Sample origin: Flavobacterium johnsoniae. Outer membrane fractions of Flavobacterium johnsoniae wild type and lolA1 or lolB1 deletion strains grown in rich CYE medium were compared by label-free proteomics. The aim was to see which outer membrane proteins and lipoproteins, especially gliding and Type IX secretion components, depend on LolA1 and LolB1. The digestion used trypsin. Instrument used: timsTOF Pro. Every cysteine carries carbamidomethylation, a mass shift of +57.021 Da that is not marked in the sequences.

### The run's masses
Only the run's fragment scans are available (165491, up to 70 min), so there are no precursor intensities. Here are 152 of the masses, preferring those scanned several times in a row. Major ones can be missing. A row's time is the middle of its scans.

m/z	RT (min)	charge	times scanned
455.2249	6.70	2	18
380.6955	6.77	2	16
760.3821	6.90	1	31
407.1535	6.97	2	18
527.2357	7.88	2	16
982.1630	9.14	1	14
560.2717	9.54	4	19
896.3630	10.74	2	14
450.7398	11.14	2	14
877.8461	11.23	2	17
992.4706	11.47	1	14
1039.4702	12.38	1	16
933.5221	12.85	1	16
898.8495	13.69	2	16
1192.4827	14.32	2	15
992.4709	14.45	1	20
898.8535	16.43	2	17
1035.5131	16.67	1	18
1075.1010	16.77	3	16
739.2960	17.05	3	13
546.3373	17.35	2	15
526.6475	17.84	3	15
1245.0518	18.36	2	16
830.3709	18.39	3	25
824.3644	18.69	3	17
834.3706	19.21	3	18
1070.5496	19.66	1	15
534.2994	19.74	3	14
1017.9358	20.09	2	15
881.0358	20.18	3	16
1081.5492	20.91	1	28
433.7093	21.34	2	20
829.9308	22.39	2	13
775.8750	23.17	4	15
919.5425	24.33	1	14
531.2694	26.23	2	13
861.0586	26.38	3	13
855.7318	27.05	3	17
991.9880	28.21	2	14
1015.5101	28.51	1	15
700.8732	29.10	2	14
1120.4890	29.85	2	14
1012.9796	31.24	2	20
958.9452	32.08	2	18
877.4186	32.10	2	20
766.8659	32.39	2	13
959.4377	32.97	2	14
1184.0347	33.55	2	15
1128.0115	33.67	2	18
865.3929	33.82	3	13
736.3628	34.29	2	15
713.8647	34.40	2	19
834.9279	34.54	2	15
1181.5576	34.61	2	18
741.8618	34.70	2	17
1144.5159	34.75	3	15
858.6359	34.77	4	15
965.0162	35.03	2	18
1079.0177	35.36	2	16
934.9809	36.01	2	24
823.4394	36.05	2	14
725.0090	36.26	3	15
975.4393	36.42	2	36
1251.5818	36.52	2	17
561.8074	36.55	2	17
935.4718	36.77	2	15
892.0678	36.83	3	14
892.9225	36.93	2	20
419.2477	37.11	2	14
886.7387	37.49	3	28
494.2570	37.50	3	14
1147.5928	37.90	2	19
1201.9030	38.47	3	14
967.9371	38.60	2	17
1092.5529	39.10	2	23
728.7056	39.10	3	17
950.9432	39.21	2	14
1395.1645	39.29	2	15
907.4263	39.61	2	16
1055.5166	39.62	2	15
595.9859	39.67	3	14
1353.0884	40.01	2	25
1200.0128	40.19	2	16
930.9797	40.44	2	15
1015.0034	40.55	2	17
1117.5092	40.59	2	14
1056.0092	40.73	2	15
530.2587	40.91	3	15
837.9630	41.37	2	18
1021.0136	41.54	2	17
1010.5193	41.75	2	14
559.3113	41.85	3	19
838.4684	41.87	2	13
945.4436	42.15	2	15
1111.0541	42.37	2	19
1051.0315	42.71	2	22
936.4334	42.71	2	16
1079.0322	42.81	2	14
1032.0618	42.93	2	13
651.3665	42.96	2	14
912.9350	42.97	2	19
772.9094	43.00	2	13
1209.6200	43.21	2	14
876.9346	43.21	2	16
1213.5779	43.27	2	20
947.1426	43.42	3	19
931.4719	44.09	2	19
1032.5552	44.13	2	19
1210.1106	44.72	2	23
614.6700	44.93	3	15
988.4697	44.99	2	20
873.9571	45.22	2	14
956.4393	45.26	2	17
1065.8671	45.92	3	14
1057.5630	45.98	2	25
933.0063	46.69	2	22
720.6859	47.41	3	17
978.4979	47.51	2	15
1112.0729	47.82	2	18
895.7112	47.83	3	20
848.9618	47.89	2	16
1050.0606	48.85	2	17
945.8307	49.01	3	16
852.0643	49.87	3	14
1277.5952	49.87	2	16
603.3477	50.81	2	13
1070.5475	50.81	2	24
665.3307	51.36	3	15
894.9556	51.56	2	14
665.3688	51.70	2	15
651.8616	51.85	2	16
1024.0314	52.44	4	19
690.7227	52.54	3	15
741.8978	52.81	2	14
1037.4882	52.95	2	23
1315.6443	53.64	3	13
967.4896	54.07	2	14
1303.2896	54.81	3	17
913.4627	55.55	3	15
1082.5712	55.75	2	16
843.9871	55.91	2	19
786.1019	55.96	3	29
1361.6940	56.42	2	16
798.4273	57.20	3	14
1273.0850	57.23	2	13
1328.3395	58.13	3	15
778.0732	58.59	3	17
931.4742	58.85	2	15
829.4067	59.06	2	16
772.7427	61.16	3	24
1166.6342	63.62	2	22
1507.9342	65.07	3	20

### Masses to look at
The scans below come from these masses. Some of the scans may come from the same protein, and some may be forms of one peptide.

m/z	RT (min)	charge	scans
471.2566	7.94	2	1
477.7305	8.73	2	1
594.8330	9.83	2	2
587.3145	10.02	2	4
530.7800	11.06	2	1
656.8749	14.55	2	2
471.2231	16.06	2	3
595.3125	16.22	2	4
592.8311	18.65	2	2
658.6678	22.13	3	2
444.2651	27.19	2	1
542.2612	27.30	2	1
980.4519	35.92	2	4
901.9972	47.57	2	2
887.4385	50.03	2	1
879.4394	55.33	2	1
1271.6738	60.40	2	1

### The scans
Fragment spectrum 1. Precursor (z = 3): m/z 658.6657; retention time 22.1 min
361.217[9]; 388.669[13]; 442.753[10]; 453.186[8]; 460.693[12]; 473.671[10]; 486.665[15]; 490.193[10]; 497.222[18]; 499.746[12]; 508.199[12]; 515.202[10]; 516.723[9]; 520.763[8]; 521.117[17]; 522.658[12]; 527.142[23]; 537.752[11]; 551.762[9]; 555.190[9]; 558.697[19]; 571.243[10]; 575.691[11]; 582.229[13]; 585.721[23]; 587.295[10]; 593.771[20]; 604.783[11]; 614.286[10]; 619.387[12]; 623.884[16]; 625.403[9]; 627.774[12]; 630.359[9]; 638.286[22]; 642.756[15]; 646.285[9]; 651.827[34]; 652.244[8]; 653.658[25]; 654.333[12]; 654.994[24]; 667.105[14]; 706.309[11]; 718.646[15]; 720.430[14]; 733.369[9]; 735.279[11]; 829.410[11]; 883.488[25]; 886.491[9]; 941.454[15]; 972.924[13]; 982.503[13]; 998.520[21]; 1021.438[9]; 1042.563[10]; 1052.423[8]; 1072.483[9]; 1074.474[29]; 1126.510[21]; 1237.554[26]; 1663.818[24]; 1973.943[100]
Ranked matches:
1. QALKGDESFDYTSGSIKK, probability 0.90
Assigned peaks: 537.75 b10-NH3++, 619.39 y6, 627.77 b11++, 720.43 y7, 829.41 b8, 883.49 y8, 998.52 y9, 1074.47 b10-NH3, 1237.55 b11-NH3

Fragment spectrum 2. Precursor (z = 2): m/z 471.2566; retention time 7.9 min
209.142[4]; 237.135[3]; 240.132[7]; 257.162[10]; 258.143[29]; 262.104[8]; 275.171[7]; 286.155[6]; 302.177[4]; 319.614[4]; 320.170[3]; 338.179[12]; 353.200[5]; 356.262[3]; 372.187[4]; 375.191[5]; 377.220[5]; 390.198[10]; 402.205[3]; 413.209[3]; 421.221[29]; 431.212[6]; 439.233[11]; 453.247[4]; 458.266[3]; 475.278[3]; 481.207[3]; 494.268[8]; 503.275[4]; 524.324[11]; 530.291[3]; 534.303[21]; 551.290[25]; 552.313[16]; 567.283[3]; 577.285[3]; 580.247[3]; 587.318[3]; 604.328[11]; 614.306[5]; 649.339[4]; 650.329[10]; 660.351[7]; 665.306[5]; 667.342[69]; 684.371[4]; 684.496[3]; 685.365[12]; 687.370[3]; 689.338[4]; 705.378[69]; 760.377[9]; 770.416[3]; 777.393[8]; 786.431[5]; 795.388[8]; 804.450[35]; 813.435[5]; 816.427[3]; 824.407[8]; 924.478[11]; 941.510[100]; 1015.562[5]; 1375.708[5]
Ranked matches:
1. HVTTIDQK, probability 0.99
Assigned peaks: 209.14 a2, 237.14 b2, 257.16 y2-H2O, 258.14 y2-NH3, 275.17 y2, 320.17 b3-H2O, 338.18 b3, 372.19 y3-H2O, 390.20 y3, 421.22 b4-H2O, 431.21 int(TTID), 439.23 b4, 503.28 y4, 534.30 b5-H2O, 552.31 b5, 604.33 y5, 649.34 b6-H2O, 667.34 b6, 687.37 y6-H2O, 705.38 y6, 777.39 b7-H2O, 786.43 y7-H2O, 795.39 b7, 804.45 y7, 941.51 prec

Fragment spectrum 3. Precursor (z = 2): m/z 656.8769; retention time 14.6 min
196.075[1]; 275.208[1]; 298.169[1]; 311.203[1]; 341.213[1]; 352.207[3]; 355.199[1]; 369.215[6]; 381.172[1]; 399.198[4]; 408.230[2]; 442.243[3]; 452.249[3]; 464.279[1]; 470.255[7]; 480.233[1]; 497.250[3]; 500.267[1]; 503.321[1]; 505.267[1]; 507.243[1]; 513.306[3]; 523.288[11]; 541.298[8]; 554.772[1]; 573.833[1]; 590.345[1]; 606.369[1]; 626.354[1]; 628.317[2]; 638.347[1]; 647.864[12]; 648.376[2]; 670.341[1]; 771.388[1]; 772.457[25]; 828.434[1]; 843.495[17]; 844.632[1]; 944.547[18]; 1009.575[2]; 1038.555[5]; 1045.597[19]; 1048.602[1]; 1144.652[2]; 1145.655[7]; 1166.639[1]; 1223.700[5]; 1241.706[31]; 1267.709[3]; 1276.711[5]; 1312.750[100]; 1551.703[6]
Ranked matches:
1. APVTTAPATEVKK, probability 0.99
Assigned peaks: 275.21 y2, 369.22 b4, 452.25 b5-H2O, 470.26 b5, 503.32 y4, 513.31 a6, 523.29 y10++, 541.30 b6, 626.35 int(PATEVK), 638.35 b7, 647.86 prec-H2O++, 648.38 prec-NH3++, 772.46 y7, 843.50 y8, 944.55 y9, 1038.56 b11, 1045.60 y10, 1144.65 y11, 1166.64 b12, 1223.70 y12-H2O, 1241.71 y12, 1312.75 prec

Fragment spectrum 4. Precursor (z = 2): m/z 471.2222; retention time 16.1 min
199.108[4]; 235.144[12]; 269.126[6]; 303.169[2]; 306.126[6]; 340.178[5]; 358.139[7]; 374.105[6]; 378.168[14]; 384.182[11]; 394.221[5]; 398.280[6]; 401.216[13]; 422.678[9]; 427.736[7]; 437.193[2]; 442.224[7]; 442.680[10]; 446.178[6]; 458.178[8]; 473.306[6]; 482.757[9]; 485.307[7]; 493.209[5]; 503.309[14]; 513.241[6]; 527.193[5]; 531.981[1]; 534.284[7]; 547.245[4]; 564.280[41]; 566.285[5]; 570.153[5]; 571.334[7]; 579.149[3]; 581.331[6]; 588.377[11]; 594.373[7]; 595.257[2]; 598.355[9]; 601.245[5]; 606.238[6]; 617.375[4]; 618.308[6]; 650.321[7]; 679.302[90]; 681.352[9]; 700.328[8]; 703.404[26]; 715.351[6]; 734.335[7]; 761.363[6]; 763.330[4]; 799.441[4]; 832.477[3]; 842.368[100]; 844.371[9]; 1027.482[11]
Ranked matches:
1. VYDYPER, probability 0.99
Assigned peaks: 235.14 a2, 378.17 b3, 401.22 y3, 564.28 y4, 679.30 y5, 842.37 y6

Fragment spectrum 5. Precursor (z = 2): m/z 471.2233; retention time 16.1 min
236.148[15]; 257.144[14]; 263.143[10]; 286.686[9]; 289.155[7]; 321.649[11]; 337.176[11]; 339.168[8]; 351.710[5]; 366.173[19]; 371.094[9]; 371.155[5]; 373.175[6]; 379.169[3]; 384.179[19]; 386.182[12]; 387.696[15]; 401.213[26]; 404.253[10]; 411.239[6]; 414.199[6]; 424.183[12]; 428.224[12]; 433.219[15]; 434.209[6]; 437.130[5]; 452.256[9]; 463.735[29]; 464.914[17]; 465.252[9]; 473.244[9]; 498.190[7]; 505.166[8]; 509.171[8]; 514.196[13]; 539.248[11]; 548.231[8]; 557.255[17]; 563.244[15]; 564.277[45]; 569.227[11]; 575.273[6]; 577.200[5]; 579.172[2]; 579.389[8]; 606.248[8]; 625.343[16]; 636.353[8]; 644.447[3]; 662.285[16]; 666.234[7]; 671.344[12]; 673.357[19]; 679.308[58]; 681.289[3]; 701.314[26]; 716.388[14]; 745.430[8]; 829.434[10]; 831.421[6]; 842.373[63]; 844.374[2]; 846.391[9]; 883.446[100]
The same precursor as scan 4 and at about the same time. The peaks in common include that scan's y3, y4, y5 and y6.
Ranked matches:
1. VYDYPER, probability 0.99
Assigned peaks: 263.14 b2, 401.21 y3, 564.28 y4, 662.29 y5-NH3, 679.31 y5, 842.37 y6

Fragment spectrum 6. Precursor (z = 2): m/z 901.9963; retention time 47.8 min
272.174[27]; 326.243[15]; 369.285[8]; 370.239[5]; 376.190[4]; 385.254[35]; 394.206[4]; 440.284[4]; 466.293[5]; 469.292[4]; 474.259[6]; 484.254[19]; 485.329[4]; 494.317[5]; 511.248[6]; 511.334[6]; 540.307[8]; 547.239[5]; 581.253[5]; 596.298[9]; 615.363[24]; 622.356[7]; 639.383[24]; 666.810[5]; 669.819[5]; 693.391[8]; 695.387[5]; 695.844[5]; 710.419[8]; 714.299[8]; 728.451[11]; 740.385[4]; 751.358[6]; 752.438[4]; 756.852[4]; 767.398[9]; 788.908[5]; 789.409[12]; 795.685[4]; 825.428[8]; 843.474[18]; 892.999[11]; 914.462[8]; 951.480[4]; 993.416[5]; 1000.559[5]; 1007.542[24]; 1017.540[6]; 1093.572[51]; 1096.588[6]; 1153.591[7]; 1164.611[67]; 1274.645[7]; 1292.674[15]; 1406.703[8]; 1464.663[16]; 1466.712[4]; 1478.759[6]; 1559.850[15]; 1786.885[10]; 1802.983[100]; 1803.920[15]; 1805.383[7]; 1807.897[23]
Ranked matches:
1. LLVANQASYDIMVIPR, probability 0.99
Assigned peaks: 272.17 y2, 326.24 b3, 385.25 y3, 511.33 b5, 615.36 y5, 622.36 b6-NH3, 639.38 b6, 693.39 b7-NH3, 710.42 b7, 728.45 y6, 788.91 y14++, 843.47 y7, 893.00 prec-H2O++, 1093.57 y9, 1164.61 y10, 1274.65 y11-H2O, 1292.67 y11, 1406.70 y12, 1802.98 prec

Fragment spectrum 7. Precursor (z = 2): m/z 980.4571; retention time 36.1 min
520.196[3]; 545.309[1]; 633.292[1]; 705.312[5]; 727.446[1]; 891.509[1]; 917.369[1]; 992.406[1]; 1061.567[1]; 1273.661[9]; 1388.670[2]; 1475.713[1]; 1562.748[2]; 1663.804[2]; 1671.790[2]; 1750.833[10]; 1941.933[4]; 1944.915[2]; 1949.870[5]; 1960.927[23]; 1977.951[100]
Ranked matches:
1. NEFEIGENNPDGVLQER, probability 0.60
2. other, probability 0.40
Assigned peaks: 520.20 b4, 545.31 y4, 633.29 b5

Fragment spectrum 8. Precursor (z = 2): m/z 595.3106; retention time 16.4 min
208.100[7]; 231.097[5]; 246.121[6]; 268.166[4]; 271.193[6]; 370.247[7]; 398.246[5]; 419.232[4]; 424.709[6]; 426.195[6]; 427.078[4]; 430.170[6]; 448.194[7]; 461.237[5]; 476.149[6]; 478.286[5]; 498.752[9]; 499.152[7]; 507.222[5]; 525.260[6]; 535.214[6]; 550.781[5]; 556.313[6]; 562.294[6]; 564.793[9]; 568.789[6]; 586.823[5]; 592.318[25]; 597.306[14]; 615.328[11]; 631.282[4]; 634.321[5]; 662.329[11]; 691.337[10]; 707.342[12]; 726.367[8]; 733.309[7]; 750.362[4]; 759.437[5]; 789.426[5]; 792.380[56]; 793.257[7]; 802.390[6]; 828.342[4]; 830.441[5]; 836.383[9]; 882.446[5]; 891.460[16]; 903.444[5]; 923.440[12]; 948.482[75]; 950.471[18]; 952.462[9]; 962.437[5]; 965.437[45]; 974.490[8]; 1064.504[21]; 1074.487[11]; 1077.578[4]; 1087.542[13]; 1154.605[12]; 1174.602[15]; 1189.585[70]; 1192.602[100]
Ranked matches: unknown

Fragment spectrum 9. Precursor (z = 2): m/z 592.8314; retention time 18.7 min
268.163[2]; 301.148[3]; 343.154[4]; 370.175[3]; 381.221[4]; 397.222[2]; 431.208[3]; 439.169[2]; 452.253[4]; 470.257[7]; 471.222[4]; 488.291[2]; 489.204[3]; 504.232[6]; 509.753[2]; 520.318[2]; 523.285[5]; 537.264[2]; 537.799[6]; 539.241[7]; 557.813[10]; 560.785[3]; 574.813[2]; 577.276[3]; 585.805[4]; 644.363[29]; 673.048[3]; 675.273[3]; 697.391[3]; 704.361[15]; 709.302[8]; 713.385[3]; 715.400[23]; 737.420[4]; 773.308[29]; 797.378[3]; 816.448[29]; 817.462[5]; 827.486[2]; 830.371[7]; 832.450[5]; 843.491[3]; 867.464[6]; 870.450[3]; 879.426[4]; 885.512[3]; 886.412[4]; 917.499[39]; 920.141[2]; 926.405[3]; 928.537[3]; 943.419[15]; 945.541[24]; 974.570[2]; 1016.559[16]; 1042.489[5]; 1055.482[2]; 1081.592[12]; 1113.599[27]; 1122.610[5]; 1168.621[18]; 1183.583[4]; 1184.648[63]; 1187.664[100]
Relative to scan 3, the neutral mass is about 128.09 Da lighter. Shared peaks include scan 3's b5. Moved by the same mass: that scan's y7 to 644.36 (y6 here), y8 to 715.40 (y7 here), y9 to 816.45 (y8 here), y10 to 917.50 (y9 here), y11 to 1016.56 (y10 here).
Ranked matches:
1. APVTTAPATEVK, probability 0.99
Assigned peaks: 268.16 b3, 452.25 b5-H2O, 470.26 b5, 523.29 b6-H2O, 644.36 y6, 697.39 y7-H2O, 715.40 y7, 816.45 y8, 917.50 y9, 1016.56 y10, 1113.60 y11, 1184.65 prec
Likely also present: SGVGISM[Oxidation]YNDK (2+), giving 301.15 b4, 773.31 y6, 943.42 y8, 1042.49 y9

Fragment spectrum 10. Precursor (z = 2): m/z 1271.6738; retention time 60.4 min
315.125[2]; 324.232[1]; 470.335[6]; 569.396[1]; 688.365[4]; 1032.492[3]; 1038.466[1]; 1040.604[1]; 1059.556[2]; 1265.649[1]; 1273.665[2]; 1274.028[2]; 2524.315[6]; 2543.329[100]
Ranked matches: unknown

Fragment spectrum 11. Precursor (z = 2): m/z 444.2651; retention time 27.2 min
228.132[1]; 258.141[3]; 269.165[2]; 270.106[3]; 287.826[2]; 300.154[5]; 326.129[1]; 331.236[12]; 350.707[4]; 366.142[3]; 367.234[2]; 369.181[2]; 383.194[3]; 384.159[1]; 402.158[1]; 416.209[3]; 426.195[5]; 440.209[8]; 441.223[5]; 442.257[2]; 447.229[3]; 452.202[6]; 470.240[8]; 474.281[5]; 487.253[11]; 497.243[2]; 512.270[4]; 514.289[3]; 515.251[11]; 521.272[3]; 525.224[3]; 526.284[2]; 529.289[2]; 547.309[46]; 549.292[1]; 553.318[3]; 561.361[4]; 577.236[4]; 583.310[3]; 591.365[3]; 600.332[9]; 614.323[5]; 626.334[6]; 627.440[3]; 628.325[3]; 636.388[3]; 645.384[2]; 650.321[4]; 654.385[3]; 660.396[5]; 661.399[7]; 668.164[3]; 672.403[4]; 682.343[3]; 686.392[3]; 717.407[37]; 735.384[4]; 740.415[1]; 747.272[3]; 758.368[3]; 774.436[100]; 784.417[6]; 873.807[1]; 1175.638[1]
Ranked matches:
1. LGGISEALK, probability 0.99
Assigned peaks: 228.13 b3, 331.24 y3, 529.29 y5-H2O, 547.31 y5, 600.33 a7, 628.33 b7, 660.40 y6, 717.41 y7, 774.44 y8

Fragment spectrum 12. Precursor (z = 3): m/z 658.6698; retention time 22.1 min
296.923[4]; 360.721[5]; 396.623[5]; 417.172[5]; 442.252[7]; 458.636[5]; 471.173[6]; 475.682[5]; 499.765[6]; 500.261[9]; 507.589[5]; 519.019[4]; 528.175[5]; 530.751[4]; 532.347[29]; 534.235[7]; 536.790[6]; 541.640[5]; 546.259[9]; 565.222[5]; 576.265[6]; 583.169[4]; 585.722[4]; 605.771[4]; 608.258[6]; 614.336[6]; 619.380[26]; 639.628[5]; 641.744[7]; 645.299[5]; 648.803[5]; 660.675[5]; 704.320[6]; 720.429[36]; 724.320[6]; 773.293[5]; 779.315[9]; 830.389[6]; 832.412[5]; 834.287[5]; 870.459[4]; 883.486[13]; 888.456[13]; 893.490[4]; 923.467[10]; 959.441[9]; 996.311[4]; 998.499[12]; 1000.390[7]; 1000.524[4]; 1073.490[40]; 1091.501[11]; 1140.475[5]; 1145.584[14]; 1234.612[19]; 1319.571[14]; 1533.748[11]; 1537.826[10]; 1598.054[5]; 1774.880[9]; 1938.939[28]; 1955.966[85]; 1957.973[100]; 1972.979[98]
Same precursor as scan 1 and at about the same time. The peaks in common include scan 1's y6, y7, y8 and y9.
Ranked matches:
1. QALKGDESFDYTSGSIKK, probability 0.90
Assigned peaks: 360.72 y7++, 442.25 y8++, 499.77 y9++, 532.35 y5, 546.26 b10++, 619.38 y6, 720.43 y7, 883.49 y8, 923.47 y17++, 959.44 b9-NH3, 998.50 y9, 1073.49 b10-H2O, 1091.50 b10, 1145.58 y10, 1774.88 y16

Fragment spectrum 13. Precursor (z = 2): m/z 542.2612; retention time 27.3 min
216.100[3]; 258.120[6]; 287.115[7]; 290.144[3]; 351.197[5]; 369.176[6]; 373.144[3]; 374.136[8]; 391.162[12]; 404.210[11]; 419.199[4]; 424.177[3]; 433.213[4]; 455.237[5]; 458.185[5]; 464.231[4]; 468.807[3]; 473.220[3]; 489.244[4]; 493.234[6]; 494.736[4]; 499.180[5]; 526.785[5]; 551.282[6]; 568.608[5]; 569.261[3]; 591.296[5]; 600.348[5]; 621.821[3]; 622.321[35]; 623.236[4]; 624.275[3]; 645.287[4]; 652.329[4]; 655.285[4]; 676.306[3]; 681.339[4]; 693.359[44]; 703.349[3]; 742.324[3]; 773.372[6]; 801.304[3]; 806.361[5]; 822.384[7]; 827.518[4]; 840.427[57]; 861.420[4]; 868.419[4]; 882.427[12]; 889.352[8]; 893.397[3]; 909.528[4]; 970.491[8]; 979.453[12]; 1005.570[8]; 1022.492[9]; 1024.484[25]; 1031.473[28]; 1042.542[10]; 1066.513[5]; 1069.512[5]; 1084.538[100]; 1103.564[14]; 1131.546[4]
Ranked matches:
1. NEFAAFQEK, probability 0.99
Assigned peaks: 216.10 a2, 374.14 b3-NH3, 391.16 b3, 551.28 y4, 622.32 y5, 693.36 y6, 840.43 y7

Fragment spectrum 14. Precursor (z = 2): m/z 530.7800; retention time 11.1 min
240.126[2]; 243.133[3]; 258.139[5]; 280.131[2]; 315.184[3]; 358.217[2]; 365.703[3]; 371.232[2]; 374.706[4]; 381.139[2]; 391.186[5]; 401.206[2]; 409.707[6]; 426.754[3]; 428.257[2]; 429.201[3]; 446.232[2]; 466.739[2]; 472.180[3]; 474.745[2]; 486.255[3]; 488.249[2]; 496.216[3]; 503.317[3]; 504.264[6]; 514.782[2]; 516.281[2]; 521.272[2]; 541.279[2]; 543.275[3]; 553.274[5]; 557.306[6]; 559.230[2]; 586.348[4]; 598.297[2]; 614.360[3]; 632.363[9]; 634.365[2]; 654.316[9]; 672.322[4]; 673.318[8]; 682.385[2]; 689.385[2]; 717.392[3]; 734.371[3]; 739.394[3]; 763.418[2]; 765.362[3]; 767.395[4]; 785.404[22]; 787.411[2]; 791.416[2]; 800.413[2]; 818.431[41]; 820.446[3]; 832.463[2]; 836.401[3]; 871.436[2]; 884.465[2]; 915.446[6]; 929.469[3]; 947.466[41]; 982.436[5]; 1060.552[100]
Ranked matches:
1. IEGEKIDEK, probability 0.99
Assigned peaks: 243.13 b2, 371.23 int(EKI), 391.19 y3, 401.21 y7-NH3++, 429.20 b4, 486.26 y4-H2O, 504.26 y4, 614.36 y5-H2O, 632.36 y5, 767.40 b7-H2O, 785.40 b7, 800.41 y7-H2O, 818.43 y7, 929.47 y8-H2O, 947.47 y8, 1060.55 prec

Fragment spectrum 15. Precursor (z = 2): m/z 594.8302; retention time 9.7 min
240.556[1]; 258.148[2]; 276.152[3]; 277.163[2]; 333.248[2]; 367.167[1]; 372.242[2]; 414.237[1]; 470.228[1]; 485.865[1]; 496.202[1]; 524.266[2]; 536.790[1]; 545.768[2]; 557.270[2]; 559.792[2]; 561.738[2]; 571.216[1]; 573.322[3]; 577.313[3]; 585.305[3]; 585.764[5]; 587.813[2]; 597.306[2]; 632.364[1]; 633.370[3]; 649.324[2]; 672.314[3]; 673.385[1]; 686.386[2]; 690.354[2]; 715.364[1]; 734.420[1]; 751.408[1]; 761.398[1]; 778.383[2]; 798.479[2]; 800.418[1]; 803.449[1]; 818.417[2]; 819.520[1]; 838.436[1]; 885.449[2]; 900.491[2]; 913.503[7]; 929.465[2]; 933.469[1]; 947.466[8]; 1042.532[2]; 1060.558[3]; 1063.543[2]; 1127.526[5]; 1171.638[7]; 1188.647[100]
Relative to scan 14, the neutral mass is about 128.10 Da heavier. The peaks in common include scan 14's y5, y7 and y8. Shifted by that mass: scan 14's b7 to 913.50 (b8 here).
Ranked matches:
1. KIEGEKIDEK, probability 0.99
Assigned peaks: 258.15 y2-H2O, 276.15 y2, 632.36 y5, 761.40 y6, 798.48 b7, 800.42 y7-H2O, 818.42 y7, 913.50 b8, 929.47 y8-H2O, 947.47 y8, 1042.53 b9, 1060.56 y9, 1188.65 prec

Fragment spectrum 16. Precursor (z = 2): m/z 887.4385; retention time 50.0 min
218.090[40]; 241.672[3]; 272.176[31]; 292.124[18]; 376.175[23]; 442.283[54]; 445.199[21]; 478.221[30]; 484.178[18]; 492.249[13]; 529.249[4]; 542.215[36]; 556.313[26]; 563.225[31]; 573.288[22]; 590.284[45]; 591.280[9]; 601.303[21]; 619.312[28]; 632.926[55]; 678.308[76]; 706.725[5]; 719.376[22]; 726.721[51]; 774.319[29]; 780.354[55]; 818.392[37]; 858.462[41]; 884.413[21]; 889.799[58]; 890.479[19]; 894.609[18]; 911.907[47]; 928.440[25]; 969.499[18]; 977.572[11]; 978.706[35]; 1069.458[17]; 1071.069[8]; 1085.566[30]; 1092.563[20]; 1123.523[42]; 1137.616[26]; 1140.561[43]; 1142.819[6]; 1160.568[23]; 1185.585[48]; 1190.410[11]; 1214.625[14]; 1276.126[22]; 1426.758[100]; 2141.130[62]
Ranked matches:
1. SFGLGQFM[Oxidation]GYDLPIGR, probability 0.90
Assigned peaks: 292.12 b3, 442.28 y4, 590.28 b6, 884.41 b8, 890.48 y8

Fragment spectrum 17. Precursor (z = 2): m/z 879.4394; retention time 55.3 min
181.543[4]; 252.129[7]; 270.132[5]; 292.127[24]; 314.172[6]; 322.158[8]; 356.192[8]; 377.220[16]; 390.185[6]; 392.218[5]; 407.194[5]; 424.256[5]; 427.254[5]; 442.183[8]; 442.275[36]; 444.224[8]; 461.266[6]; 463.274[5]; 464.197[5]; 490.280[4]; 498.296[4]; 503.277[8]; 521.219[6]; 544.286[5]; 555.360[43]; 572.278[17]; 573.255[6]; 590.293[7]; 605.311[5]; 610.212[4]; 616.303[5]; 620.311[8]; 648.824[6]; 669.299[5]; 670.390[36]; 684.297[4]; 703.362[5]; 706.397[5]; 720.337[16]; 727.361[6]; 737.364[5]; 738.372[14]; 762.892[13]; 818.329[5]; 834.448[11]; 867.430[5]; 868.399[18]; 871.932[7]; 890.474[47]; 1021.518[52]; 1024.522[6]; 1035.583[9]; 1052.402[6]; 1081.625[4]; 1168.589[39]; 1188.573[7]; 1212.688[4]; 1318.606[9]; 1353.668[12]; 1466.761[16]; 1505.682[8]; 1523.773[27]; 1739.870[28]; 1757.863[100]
Relative to scan 16, this peptide measures about 16.00 Da lighter. Recurring here: that scan's b3, b6, y4 and y8. Shifted by that mass: that scan's b8 to 868.40.
Ranked matches:
1. SFGLGQFMGYDLPIGR, probability 0.99
Assigned peaks: 292.13 b3, 356.19 int(GLGQ), 442.28 y4, 444.22 b5-H2O, 464.20 int(GQFM), 555.36 y5, 572.28 b6-H2O, 590.29 b6, 648.82 y11++, 670.39 y6, 720.34 b7-NH3, 737.36 b7, 868.40 b8, 890.47 y8, 1021.52 y9, 1168.59 y10, 1353.67 y12, 1466.76 y13, 1523.77 y14, 1757.86 prec

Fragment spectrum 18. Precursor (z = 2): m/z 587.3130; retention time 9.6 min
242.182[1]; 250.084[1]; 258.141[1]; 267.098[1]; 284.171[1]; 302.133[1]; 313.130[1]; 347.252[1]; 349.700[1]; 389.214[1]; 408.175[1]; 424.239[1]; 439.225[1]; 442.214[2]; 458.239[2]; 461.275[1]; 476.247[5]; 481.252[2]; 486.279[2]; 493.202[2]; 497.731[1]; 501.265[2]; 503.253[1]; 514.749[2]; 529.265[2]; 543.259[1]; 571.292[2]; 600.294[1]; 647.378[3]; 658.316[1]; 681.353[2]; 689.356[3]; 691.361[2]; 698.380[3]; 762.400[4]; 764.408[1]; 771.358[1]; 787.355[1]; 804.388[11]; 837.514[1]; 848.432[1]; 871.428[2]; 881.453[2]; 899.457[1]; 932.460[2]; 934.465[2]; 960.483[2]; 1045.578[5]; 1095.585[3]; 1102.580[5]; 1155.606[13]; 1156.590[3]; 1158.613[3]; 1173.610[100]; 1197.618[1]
Ranked matches:
1. AGLKDNVSNQK, probability 0.99
Assigned peaks: 258.14 y2-NH3, 349.70 b7++, 389.21 y3, 458.24 y4-H2O, 476.25 y4, 681.35 b7-NH3, 689.36 y6, 698.38 b7, 787.36 y7-NH3, 804.39 y7, 881.45 b9-H2O, 899.46 b9, 1045.58 y9, 1102.58 y10

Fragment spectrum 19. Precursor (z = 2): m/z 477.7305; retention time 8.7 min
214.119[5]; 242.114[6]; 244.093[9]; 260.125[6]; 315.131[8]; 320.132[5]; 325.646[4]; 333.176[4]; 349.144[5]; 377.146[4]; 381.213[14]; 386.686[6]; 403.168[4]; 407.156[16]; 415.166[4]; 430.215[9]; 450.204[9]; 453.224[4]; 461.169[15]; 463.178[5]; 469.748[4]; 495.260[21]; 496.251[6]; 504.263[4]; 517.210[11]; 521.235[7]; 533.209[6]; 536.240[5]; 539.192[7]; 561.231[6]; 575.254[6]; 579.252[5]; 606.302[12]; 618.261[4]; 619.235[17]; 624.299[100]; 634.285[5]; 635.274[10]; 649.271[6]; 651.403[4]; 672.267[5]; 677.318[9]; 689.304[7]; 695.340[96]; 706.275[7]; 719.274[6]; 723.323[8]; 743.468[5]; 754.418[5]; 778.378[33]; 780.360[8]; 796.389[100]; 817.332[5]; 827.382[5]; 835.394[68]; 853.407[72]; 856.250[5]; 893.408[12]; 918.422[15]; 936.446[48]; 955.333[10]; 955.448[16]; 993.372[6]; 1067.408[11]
Ranked matches:
1. TGTAENYAK, probability 0.99
Assigned peaks: 242.11 b3-H2O, 244.09 int(EN), 260.13 b3, 315.13 int(AEN), 381.21 y3, 407.16 int(ENY), 495.26 y4, 624.30 y5, 677.32 y6-H2O, 695.34 y6, 778.38 y7-H2O, 796.39 y7, 835.39 y8-H2O, 853.41 y8

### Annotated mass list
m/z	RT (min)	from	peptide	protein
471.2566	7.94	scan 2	HVTTIDQK	Peptidoglycan glycosyltransferase (A5FJX5)
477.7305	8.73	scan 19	TGTAENYAK	Peptidoglycan glycosyltransferase (A5FJX5)
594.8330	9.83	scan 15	KIEGEKIDEK	Peptidoglycan glycosyltransferase (A5FJX5)
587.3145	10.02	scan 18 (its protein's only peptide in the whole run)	AGLKDNVSNQK	D-alanyl-D-alanine dipeptidase (A0A1J7BLQ4) (rests on one peptide)
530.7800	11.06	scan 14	IEGEKIDEK	Peptidoglycan glycosyltransferase (A5FJX5)
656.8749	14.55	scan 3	APVTTAPATEVKK	Peptidoglycan glycosyltransferase (A5FJX5)
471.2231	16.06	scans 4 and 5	VYDYPER	Peptidoglycan glycosyltransferase (A5FJX5)
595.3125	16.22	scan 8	unassigned	-
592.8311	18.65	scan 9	APVTTAPATEVK	Peptidoglycan glycosyltransferase (A5FJX5)
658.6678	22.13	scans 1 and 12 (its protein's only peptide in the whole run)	QALKGDESFDYTSGSIKK	Multidrug-efflux transporter (A0A1M5HIL8) (rests on one peptide)
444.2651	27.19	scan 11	LGGISEALK	Peptidoglycan glycosyltransferase (A5FJX5)
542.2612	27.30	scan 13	NEFAAFQEK	Peptidoglycan glycosyltransferase (A5FJX5)
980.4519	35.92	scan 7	NEFEIGENNPDGVLQER (uncertain)	Peptidase family M16 domain protein (A5FHP1), if the peptide is right
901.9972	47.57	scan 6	LLVANQASYDIMVIPR	Peptidoglycan glycosyltransferase (A5FJX5)
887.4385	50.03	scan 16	SFGLGQFM[Oxidation]GYDLPIGR	Peptidoglycan glycosyltransferase (A5FJX5)
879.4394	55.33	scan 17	SFGLGQFMGYDLPIGR	Peptidoglycan glycosyltransferase (A5FJX5)
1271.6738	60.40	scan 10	unassigned	-

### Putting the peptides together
- Scans 2, 3, 4, 5, 6, 9, 11, 13, 14, 15, 16, 17 and 19: 11 peptides of Peptidoglycan glycosyltransferase (Fjoh_1455, A5FJX5). These scans cover residues 43-49, 59-74, 121-129, 393-408, 470-479, 484-491, 523-531, 609-617 and 636-648 of its 657 residues.